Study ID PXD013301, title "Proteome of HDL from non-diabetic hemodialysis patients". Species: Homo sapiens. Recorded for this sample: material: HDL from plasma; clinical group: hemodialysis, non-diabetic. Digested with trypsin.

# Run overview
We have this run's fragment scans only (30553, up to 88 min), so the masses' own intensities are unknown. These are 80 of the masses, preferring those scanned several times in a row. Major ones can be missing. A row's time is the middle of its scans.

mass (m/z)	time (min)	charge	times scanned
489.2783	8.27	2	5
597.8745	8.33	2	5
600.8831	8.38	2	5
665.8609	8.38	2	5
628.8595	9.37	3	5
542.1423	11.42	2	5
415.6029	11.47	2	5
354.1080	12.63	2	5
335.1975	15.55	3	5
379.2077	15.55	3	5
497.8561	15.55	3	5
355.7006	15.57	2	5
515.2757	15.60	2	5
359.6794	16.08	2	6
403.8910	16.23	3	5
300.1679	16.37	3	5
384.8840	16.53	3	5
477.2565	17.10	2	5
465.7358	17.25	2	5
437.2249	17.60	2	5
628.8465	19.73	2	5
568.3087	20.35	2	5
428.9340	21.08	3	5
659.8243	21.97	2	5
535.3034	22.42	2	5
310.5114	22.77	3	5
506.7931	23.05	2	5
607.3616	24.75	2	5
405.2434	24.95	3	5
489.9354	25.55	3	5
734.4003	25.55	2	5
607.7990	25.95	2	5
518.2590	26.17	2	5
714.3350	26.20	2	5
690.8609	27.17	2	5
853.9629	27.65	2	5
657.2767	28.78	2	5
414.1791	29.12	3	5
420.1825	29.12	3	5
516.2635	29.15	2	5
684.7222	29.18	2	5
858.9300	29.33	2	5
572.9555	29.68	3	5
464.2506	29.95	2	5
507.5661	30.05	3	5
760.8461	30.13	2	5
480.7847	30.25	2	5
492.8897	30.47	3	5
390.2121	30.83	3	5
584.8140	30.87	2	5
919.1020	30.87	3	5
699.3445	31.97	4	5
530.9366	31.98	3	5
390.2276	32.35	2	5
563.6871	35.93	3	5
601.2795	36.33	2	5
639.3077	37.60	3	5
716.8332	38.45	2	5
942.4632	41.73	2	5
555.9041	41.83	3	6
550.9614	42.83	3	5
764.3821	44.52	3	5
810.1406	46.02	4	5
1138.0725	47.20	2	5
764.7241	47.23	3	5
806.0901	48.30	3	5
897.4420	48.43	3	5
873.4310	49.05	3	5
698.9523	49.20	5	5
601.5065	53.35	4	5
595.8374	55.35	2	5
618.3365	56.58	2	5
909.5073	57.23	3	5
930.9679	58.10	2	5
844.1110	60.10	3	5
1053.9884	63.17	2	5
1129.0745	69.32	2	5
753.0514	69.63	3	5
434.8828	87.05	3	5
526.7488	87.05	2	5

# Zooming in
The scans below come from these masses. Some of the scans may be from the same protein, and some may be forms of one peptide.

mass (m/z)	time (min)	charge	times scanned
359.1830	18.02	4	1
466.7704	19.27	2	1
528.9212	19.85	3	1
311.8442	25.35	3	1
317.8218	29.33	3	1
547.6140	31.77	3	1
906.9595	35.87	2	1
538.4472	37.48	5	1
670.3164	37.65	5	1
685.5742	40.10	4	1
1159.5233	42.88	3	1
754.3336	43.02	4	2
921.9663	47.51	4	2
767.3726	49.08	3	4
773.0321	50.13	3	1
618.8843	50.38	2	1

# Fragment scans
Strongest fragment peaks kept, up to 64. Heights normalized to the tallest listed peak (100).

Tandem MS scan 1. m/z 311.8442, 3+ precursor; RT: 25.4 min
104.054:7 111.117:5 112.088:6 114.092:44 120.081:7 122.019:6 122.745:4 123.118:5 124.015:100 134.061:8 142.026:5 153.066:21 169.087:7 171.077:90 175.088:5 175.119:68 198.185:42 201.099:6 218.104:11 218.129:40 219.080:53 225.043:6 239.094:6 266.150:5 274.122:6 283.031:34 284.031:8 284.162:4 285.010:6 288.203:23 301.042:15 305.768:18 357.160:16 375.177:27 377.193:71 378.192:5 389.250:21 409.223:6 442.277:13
Match: LC[Carbamidomethyl]TVATLR
Match confidence: secure
Identified fragments: 112.088 -> imm R-NH3 | 175.119 -> y1 | 274.122 -> b2 | 288.203 -> y2 | 357.160 -> b3-H2O | 389.250 -> y3 | 442.277 -> y4-H2O

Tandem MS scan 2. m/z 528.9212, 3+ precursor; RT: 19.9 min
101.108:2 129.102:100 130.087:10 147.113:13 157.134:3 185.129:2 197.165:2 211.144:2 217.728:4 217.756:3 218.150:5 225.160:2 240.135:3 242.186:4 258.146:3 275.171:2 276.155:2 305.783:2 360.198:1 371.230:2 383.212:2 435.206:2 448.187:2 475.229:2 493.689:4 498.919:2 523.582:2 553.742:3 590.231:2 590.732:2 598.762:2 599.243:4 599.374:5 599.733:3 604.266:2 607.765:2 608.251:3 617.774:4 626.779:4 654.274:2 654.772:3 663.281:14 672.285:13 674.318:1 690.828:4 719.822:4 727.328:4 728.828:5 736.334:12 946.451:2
Match: LKEC[Carbamidomethyl]C[Carbamidomethyl]EKPLLEK plus a potassium ion in place of a proton (+37.956 Da), site not determined
Match confidence: probable
Identified fragments: 101.108 -> imm K | 129.102 -> y1-H2O | 130.087 -> y1-NH3 | 147.113 -> y1 | 225.160 -> b2-NH3 | 242.186 -> b2 | 258.146 -> y2-H2O | 276.155 -> y2 | 371.230 -> b3 | 493.689 -> b7++ | 598.762 -> b9++ | 599.374 -> y5 | 607.765 -> y9++ | 663.281 -> y10-H2O++ | 672.285 -> y10++ | 719.822 -> b11++ | 727.328 -> y11-H2O++ | 736.334 -> y11++

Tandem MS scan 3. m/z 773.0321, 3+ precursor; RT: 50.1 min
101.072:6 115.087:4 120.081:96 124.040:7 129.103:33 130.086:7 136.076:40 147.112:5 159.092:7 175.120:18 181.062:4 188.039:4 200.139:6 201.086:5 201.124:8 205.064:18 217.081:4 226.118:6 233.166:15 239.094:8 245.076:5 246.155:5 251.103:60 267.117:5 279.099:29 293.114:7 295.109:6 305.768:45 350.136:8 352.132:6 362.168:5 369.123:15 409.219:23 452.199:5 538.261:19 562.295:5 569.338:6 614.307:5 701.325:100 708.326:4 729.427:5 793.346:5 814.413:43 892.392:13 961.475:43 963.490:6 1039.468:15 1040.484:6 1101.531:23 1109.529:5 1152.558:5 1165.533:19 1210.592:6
Match: N[Deamidated]YAEAKDVFLGM[Oxidation]FLYEYAR
Match confidence: secure
Identified fragments: 120.081 -> imm F | 136.076 -> imm Y | 175.120 -> y1 | 200.139 -> internal AK | 201.086 -> internal AE | 205.064 -> internal GM[Oxidation] | 246.155 -> y2 | 251.103 -> a2 | 267.117 -> internal M[Oxidation]F-CO | 279.099 -> b2 | 293.114 -> internal YE | 295.109 -> internal M[Oxidation]F | 350.136 -> b3 | 352.132 -> internal GM[Oxidation]F | 362.168 -> internal DVF | 409.219 -> y3 | 538.261 -> y4 | 701.325 -> y5 | 793.346 -> b7 | 814.413 -> y6 | 892.392 -> b8 | 961.475 -> y7 | 1039.468 -> b9 | 1101.531 -> y18++ | 1152.558 -> b10 | 1165.533 -> y9

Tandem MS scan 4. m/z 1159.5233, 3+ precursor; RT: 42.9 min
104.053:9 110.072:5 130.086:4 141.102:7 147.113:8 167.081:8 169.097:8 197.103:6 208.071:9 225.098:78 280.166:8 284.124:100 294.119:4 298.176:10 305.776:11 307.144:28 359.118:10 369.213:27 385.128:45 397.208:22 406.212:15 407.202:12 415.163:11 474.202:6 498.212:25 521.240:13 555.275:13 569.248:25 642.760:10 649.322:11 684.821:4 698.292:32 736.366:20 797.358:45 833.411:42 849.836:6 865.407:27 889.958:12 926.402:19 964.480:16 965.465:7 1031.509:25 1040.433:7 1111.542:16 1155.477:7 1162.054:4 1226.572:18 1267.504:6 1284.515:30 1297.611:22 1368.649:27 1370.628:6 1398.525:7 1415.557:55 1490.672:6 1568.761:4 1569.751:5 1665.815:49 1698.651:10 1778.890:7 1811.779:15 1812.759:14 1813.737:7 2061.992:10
Match: SHC[Carbamidomethyl]IAEVENDEMPADLPSLAADFVESKDVC[Carbamidomethyl]K
Match confidence: secure
Identified fragments: 104.053 -> imm M | 110.072 -> imm H | 130.086 -> y1-NH3 | 141.102 -> internal PA-CO | 147.113 -> y1 | 169.097 -> internal PA | 197.103 -> a2 | 225.098 -> b2 | 280.166 -> internal LPS-H2O | 284.124 -> internal PAD | 298.176 -> internal LPS | 307.144 -> y2 | 359.118 -> internal END | 369.213 -> internal PSLA | 385.128 -> b3 | 397.208 -> internal PADL | 406.212 -> y3 | 415.163 -> internal MPAD | 474.202 -> internal C[Carbamidomethyl]IAE | 498.212 -> b4 | 521.240 -> y4 | 555.275 -> internal PSLAAD | 569.248 -> b5 | 642.760 -> b11++ | 684.821 -> y12++ | 698.292 -> b6 | 736.366 -> y6 | 797.358 -> b7 | 833.411 -> y15++ | 849.836 -> b15++ | 865.407 -> y7 | 889.958 -> y16++ | 926.402 -> b8 | 964.480 -> y8 | 1031.509 -> y19++ | 1040.433 -> b9 | 1111.542 -> y9 | 1155.477 -> b10 | 1226.572 -> y10 | 1267.504 -> b11-NH3 | 1284.515 -> b11 | 1297.611 -> y11 | 1368.649 -> y12 | 1398.525 -> b12-NH3 | 1415.557 -> b12 | 1568.761 -> y14 | 1569.751 -> y14 isotope | 1665.815 -> y15 | 1698.651 -> b15 | 1778.890 -> y16 | 2061.992 -> y19

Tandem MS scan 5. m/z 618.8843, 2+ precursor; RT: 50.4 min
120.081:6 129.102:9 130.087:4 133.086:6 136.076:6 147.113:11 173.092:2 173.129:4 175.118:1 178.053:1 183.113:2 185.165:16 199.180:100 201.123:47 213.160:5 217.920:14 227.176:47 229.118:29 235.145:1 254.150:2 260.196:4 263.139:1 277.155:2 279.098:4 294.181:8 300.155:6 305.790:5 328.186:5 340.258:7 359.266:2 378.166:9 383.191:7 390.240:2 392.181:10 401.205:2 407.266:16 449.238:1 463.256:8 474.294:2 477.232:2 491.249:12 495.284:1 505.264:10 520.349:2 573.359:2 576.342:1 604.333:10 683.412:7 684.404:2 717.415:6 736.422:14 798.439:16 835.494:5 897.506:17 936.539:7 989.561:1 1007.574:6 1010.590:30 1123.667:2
Match: LILVDYILFK
Match confidence: secure
Identified fragments: 120.081 -> imm F | 129.102 -> y1-H2O | 130.087 -> y1-NH3 | 136.076 -> imm Y | 147.113 -> y1 | 185.165 -> internal LV-CO | 199.180 -> a2 | 213.160 -> internal LV | 227.176 -> b2 | 277.155 -> y2-NH3 | 279.098 -> internal DY | 294.181 -> y2 | 328.186 -> internal LVD | 340.258 -> b3 | 378.166 -> internal VDY | 390.240 -> y3-NH3 | 392.181 -> internal DYI | 407.266 -> y3 | 491.249 -> internal LVDY | 505.264 -> internal DYIL | 520.349 -> y4 | 683.412 -> y5 | 717.415 -> b6 | 798.439 -> y6 | 897.506 -> y7 | 1010.590 -> y8 | 1123.667 -> y9
Probable second peptide in the scan: DLATVYVDVLK/2 at m/z 618.35, with 229.118 -> b2 | 260.196 -> y2 | 300.155 -> b3 | 359.266 -> y3 | 401.205 -> b4 | 474.294 -> y4 | 573.359 -> y5 | 736.422 -> y6 | 835.494 -> y7 | 936.539 -> y8 | 1007.574 -> y9

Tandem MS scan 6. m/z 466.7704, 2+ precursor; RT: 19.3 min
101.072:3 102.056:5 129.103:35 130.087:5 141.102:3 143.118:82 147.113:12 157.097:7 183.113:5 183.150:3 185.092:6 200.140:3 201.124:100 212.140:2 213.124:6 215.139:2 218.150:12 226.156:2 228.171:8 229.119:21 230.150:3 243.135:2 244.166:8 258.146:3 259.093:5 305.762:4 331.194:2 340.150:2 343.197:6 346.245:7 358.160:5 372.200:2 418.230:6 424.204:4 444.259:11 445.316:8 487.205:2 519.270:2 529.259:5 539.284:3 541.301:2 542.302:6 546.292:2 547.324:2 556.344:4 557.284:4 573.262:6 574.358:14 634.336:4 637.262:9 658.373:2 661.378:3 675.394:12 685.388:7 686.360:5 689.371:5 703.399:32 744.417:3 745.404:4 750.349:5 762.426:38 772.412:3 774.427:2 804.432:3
Match: [Carbamidomethyl]-LSQRFPK
Match confidence: favoured
Identified fragments: 101.072 -> imm Q | 129.103 -> y1-H2O | 130.087 -> y1-NH3 | 143.118 -> a1 | 147.113 -> y1 | 226.156 -> y2-H2O | 230.150 -> a2 | 244.166 -> y2 | 258.146 -> b2 | 372.200 -> internal SQR | 519.270 -> internal SQRF | 542.302 -> b4 | 658.373 -> y5-NH3 | 661.378 -> a5 | 675.394 -> y5 | 689.371 -> b5 | 744.417 -> y6-H2O | 745.404 -> y6-NH3 | 762.426 -> y6

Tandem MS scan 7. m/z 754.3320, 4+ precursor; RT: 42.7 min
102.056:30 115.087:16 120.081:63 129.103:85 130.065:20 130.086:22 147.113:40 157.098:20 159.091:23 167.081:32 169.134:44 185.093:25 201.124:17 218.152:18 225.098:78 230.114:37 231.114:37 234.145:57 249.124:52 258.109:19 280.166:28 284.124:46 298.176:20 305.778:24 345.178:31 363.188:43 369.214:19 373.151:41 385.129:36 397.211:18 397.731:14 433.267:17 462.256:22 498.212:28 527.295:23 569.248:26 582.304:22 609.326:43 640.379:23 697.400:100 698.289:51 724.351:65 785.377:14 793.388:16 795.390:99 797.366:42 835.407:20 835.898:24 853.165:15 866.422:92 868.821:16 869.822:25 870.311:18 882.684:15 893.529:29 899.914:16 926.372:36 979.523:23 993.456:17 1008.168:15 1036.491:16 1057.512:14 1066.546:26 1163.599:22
Compared with scan 4, this peptide measures about 462.25 Da lighter. Shared peaks include scan 4's b2, b3, b4, b5, b6, b7 and y1.
Match: SHC[Carbamidomethyl]IAEVENDEM[Oxidation]PADLPSLAADFVESK plus an aluminium ion in place of three protons (+23.958 Da), site not determined
Match confidence: probable
Identified fragments: 102.056 -> imm E | 120.081 -> imm F | 129.103 -> y1-H2O | 130.086 -> y1-NH3 | 147.113 -> y1 | 157.098 -> internal PS-CO | 167.081 -> internal PS-H2O | 185.093 -> internal PS | 201.124 -> internal SL | 225.098 -> b2 | 234.145 -> y2 | 258.109 -> internal AAD | 280.166 -> internal LPS-H2O | 284.124 -> internal PAD | 298.176 -> internal LPS | 345.178 -> y3-H2O | 363.188 -> y3 | 369.214 -> internal PSLA | 385.129 -> b3 | 397.211 -> internal PADL | 462.256 -> y4 | 498.212 -> b4 | 569.248 -> b5 | 582.304 -> y11++ | 609.326 -> y5 | 698.289 -> b6 | 724.351 -> y6 | 795.390 -> y7 | 797.366 -> b7 | 866.422 -> y8 | 869.822 -> b15++ | 926.372 -> b16++ | 979.523 -> y9 | 1066.546 -> y10 | 1163.599 -> y11

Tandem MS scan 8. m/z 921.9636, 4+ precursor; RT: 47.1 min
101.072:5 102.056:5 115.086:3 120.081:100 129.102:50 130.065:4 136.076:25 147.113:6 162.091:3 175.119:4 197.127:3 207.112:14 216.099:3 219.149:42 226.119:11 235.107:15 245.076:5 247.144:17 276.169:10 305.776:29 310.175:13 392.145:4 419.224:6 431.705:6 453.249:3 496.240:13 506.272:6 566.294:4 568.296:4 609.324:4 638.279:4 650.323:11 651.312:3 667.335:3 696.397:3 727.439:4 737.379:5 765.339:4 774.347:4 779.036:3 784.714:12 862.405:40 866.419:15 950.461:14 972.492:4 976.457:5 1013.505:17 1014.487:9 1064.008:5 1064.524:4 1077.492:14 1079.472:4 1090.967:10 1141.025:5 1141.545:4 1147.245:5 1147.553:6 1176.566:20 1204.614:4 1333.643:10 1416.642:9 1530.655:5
Match: VFDEFKPLVEEPQNLIKQN[Deamidated]C[Carbamidomethyl]ELFEQLGEYK
Match confidence: uncertain
Competing matches: VFDEFKPLVEEPQNLIKQNC[Carbamidomethyl]ELFEQLGEYK selected as M+1 (outside chance); VFDEFKPLVEEPQNLIKQ[Deamidated]NC[Carbamidomethyl]ELFEQLGEYK (outside chance)
Identified fragments for the first candidate: 101.072 -> imm Q | 102.056 -> imm E | 120.081 -> imm F | 129.102 -> y1-H2O | 136.076 -> imm Y | 147.113 -> y1 | 219.149 -> a2 | 226.119 -> internal PQ | 245.076 -> internal DE | 247.144 -> b2 | 276.169 -> internal FK | 310.175 -> y2 | 392.145 -> internal FDE | 496.240 -> y4 | 568.296 -> internal PLVEE | 609.324 -> y5 | 638.279 -> b5 | 667.335 -> b11++ | 737.379 -> y6 | 784.714 -> y19+++ | 866.419 -> y7 | 950.461 -> y15++ | 1013.505 -> y8 | 1064.008 -> y17++ | 1176.566 -> y19++ | 1204.614 -> b10 | 1333.643 -> b11 | 1530.655 -> y12

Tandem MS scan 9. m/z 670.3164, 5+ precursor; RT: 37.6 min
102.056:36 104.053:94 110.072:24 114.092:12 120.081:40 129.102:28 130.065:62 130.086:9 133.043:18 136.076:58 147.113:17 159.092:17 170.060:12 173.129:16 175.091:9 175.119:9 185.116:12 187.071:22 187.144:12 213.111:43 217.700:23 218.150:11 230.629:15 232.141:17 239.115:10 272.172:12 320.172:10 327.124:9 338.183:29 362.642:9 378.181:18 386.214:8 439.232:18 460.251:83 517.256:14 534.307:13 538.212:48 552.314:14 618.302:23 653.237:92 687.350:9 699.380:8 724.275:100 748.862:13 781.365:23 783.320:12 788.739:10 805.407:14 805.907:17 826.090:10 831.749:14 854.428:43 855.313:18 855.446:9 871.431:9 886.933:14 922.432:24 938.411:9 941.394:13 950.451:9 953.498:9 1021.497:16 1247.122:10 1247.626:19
Match: SLHTLFGDKLC[Carbamidomethyl]TVATLRETYGEMADC[Carbamidomethyl]C[Carbamidomethyl]AK
Match confidence: secure
Identified fragments: 102.056 -> imm E | 104.053 -> imm M | 110.072 -> imm H | 120.081 -> imm F | 129.102 -> y1-H2O | 130.086 -> y1-NH3 | 133.043 -> imm C(cam) | 136.076 -> imm Y | 147.113 -> y1 | 173.129 -> a2 | 187.071 -> internal GE | 218.150 -> y2 | 239.115 -> internal HT | 320.172 -> b3-H2O | 327.124 -> y5++ | 338.183 -> b3 | 362.642 -> y6++ | 378.181 -> y3 | 439.232 -> b4 | 534.307 -> b5-H2O | 538.212 -> y4 | 552.314 -> b5 | 653.237 -> y5 | 687.350 -> b12++ | 699.380 -> b6 | 724.275 -> y6 | 788.739 -> b21+++ | 831.749 -> b22+++ | 855.313 -> y7 | 871.431 -> b8 | 938.411 -> y16++ | 1247.122 -> b22++ | 1247.626 -> b22++ isotope

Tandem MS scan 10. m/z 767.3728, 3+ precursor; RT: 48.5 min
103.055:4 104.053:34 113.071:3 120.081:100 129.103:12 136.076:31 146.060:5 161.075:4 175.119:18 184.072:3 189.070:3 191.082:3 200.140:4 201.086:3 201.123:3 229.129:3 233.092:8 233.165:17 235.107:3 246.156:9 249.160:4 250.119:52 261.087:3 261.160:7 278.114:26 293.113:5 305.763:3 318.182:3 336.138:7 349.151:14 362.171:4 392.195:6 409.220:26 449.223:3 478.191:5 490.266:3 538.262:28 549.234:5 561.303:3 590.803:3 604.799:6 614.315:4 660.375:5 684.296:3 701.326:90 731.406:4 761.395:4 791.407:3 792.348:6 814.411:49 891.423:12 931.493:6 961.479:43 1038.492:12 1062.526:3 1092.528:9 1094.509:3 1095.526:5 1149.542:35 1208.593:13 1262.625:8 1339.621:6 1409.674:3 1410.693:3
Relative to scan 3, the neutral mass is about 16.98 Da lighter. Shared peaks include scan 3's y1, y2, y3, y4, y5, y6 and y7.
Match: NYAEAKDVFLGMFLYEYAR
Match confidence: secure
Identified fragments: 104.053 -> imm M | 120.081 -> imm F | 136.076 -> imm Y | 161.075 -> internal GM-CO | 175.119 -> y1 | 189.070 -> internal GM | 200.140 -> internal AK | 201.086 -> internal AE | 229.129 -> y2-NH3 | 233.165 -> internal FL-CO | 235.107 -> internal YA | 246.156 -> y2 | 250.119 -> a2 | 261.087 -> b2-NH3 | 261.160 -> internal FL | 278.114 -> b2 | 293.113 -> internal YE | 318.182 -> internal FLG | 336.138 -> internal GMF | 349.151 -> b3 | 362.171 -> internal DVF | 392.195 -> y3-NH3 | 409.220 -> y3 | 449.223 -> internal FLGM | 478.191 -> b4 | 490.266 -> internal KDVF | 538.262 -> y4 | 549.234 -> b5 | 604.799 -> b11++ | 684.296 -> y5-NH3 | 701.326 -> y5 | 792.348 -> b7 | 814.411 -> y6 | 891.423 -> b8 | 961.479 -> y7 | 1038.492 -> b9 | 1092.528 -> y8 | 1149.542 -> y9 | 1208.593 -> b11 | 1262.625 -> y10

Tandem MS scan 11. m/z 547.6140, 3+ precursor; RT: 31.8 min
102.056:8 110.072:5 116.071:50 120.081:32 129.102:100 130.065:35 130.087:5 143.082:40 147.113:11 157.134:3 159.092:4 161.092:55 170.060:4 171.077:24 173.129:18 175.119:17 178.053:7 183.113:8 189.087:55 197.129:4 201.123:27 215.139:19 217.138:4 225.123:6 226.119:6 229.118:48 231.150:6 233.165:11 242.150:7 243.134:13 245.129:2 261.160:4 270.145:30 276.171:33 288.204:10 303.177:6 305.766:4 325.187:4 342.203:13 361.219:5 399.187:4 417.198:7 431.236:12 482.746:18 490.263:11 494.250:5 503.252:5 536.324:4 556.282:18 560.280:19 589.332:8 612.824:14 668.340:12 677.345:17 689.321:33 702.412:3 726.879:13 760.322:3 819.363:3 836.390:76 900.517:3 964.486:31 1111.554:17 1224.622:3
Match: STVEIFKFEEQQR
Match confidence: secure
Identified fragments: 102.056 -> imm E | 120.081 -> imm F | 161.092 -> a2 | 171.077 -> b2-H2O | 173.129 -> internal TV-CO | 175.119 -> y1 | 183.113 -> internal TV-H2O | 189.087 -> b2 | 201.123 -> internal TV | 215.139 -> internal EI-CO | 225.123 -> internal EI-H2O | 229.118 -> internal VE | 233.165 -> internal IF-CO | 243.134 -> internal EI | 261.160 -> internal IF | 270.145 -> b3-H2O | 276.171 -> internal FK | 303.177 -> y2 | 342.203 -> internal VEI | 399.187 -> b4-H2O | 417.198 -> b4 | 431.236 -> y3 | 482.746 -> y7++ | 536.324 -> internal IFKF | 556.282 -> y8++ | 560.280 -> y4 | 612.824 -> y9++ | 668.340 -> y10-H2O++ | 677.345 -> b6 | 689.321 -> y5 | 726.879 -> y11++ | 819.363 -> y6-NH3 | 836.390 -> y6 | 964.486 -> y7 | 1111.554 -> y8
Probable second peptide in the scan: KVPQVSTPTLVEVSR/3 at m/z 547.32, with 361.219 -> y3 | 490.263 -> y4 | 589.332 -> y5 | 702.412 -> y6 | 900.517 -> y8

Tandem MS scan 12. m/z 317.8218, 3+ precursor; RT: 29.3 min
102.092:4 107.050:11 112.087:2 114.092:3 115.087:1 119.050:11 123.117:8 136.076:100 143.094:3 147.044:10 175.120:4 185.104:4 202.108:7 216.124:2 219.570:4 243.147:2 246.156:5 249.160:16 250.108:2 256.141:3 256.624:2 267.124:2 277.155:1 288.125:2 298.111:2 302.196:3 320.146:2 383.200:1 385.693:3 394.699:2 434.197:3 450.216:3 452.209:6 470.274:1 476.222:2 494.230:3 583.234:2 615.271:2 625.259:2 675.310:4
Match: YLYEIAR with an aluminium ion in place of three protons (+23.958 Da) (unlocalised)
Match confidence: uncertain
Identified fragments: 112.087 -> imm R-NH3 | 136.076 -> imm Y | 175.120 -> y1 | 246.156 -> y2 | 249.160 -> a2 | 256.624 -> y4++ | 277.155 -> b2 | 385.693 -> y6-H2O++ | 394.699 -> y6++ | 494.230 -> y4-H2O | 675.310 -> y5

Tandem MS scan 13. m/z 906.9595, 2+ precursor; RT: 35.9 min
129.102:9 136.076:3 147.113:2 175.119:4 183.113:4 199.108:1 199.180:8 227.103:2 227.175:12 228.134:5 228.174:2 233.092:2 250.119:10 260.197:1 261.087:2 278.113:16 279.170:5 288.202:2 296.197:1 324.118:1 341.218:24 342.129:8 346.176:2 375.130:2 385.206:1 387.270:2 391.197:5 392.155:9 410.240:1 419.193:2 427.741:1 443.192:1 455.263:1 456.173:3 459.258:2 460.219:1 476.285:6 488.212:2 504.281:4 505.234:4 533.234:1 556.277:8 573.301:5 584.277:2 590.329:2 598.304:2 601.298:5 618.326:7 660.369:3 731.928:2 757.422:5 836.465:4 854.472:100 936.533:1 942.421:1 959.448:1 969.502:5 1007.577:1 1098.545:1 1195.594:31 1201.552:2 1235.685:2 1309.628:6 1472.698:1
Match: LLNYNPEDPPGSEVLR
Match confidence: secure
Identified fragments: 136.076 -> imm Y | 175.119 -> y1 | 199.108 -> internal PE-CO | 199.180 -> a2 | 227.103 -> internal PE | 227.175 -> b2 | 228.134 -> internal LN | 250.119 -> internal NY-CO | 278.113 -> internal NY | 288.202 -> y2 | 324.118 -> internal PED-H2O | 341.218 -> b3 | 342.129 -> internal PED | 387.270 -> y3 | 391.197 -> internal LNY | 392.155 -> internal NYN | 427.741 -> y8++ | 456.173 -> internal NPED | 476.285 -> a4 | 504.281 -> b4 | 590.329 -> a5 | 598.304 -> y11++ | 601.298 -> b5-NH3 | 618.326 -> b5 | 660.369 -> y6 | 757.422 -> y7 | 836.465 -> y8-H2O | 854.472 -> y8 | 942.421 -> b8-NH3 | 959.448 -> b8 | 969.502 -> y9 | 1098.545 -> y10 | 1195.594 -> y11 | 1309.628 -> y12 | 1472.698 -> y13

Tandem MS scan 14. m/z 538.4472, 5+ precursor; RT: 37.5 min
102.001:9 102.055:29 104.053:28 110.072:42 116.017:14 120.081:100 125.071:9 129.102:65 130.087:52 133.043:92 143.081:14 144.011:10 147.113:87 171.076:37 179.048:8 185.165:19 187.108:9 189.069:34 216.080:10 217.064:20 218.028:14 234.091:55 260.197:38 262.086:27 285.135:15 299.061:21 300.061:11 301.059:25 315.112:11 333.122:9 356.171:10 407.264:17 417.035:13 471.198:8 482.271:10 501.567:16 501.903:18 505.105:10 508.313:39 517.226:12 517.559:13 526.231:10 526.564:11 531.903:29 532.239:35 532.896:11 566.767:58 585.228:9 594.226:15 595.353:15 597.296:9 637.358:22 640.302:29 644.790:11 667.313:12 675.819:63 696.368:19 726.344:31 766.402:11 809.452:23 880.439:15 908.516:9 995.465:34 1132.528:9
Match: unidentified

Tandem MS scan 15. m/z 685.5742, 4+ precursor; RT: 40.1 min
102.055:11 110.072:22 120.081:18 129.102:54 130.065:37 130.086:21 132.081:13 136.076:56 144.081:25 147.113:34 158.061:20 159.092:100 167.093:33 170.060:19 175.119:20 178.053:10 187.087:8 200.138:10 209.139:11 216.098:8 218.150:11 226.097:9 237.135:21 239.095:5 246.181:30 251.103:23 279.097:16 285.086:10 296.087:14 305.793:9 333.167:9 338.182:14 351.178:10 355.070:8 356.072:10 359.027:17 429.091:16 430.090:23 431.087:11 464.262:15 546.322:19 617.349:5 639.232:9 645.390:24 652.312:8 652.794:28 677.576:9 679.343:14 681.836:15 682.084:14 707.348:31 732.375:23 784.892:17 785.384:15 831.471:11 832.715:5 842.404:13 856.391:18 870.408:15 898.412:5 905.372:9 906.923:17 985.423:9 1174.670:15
Match: HVNLQDYWDPDHSSDVWVNTLAK
Match confidence: secure
Identified fragments: 110.072 -> imm H | 129.102 -> y1-H2O | 130.086 -> y1-NH3 | 136.076 -> imm Y | 147.113 -> y1 | 159.092 -> imm W | 200.138 -> y2-H2O | 209.139 -> a2 | 218.150 -> y2 | 237.135 -> b2 | 333.167 -> b3-H2O | 351.178 -> b3 | 464.262 -> b4 | 546.322 -> y5 | 645.390 -> y6 | 707.348 -> b6 | 784.892 -> y14++ | 831.471 -> y7 | 842.404 -> y15++ | 870.408 -> b7 | 905.372 -> b15++

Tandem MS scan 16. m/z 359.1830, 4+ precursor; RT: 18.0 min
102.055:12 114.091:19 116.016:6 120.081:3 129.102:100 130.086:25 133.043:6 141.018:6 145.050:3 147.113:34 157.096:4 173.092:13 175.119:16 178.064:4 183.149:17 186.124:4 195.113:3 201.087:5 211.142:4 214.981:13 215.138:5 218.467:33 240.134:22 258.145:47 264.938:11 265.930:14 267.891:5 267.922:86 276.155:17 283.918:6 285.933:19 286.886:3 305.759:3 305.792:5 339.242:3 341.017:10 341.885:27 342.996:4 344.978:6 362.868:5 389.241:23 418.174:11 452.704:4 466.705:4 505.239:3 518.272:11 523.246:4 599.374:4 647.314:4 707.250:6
Against scan 2, this peptide measures about 151.04 Da lighter. Recurring here: that scan's y1, y2 and y5. Moved by the same mass, divided by the ion's charge: that scan's b9++ to 523.246 (b8++ here).
Match: KEC[Carbamidomethyl]C[Carbamidomethyl]EKPLLEK
Match confidence: secure
Identified fragments: 102.055 -> imm E | 129.102 -> y1-H2O | 130.086 -> y1-NH3 | 133.043 -> imm C(cam) | 147.113 -> y1 | 240.134 -> b2-H2O | 258.145 -> b2 | 276.155 -> y2 | 339.242 -> internal KPL | 389.241 -> y3 | 418.174 -> b3 | 466.705 -> b7++ | 523.246 -> b8++ | 599.374 -> y5 | 707.250 -> b5

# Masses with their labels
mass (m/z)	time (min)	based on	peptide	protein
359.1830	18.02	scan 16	KEC[Carbamidomethyl]C[Carbamidomethyl]EKPLLEK	ALB
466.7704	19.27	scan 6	[Carbamidomethyl]-LSQRFPK (uncertain)	ALB, if the peptide is right
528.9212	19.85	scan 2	LKEC[Carbamidomethyl]C[Carbamidomethyl]EKPLLEK, carrying a potassium ion in place of a proton (+37.956 Da) at an undetermined site	ALB
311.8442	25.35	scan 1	LC[Carbamidomethyl]TVATLR	ALB
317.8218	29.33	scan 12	YLYEIAR and an aluminium ion in place of three protons (+23.958 Da), position not fixed by the fragments (uncertain)	ALB, if the peptide is right
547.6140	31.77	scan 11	STVEIFKFEEQQR	PON3
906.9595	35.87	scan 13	LLNYNPEDPPGSEVLR	PON3
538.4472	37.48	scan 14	unknown	-
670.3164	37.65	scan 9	SLHTLFGDKLC[Carbamidomethyl]TVATLRETYGEMADC[Carbamidomethyl]C[Carbamidomethyl]AK	ALB
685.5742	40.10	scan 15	HVNLQDYWDPDHSSDVWVNTLAK	C3orf85
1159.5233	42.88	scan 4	SHC[Carbamidomethyl]IAEVENDEMPADLPSLAADFVESKDVC[Carbamidomethyl]K	ALB
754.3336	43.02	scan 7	SHC[Carbamidomethyl]IAEVENDEM[Oxidation]PADLPSLAADFVESK and an aluminium ion in place of three protons (+23.958 Da), position not fixed by the fragments	ALB
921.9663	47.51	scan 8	VFDEFKPLVEEPQNLIKQN[Deamidated]C[Carbamidomethyl]ELFEQLGEYK (uncertain)	ALB, if the peptide is right
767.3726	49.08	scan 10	NYAEAKDVFLGMFLYEYAR	ALB
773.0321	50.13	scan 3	N[Deamidated]YAEAKDVFLGM[Oxidation]FLYEYAR	ALB
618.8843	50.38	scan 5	LILVDYILFK	SERPINA10

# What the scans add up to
- Scans 1, 2, 3, 4, 7, 9, 10 and 16: 7 peptides of Albumin (ALB, P02768). These scans cover residues 89-117 and 299-360 of its 609 residues. Scans 6, 8 and 12 may belong here too.
- Scans 11 and 13: 2 peptides of Serum paraoxonase/lactonase 3 (PON3, Q15166). These scans cover residues 138-150 and 290-305 of its 354 residues.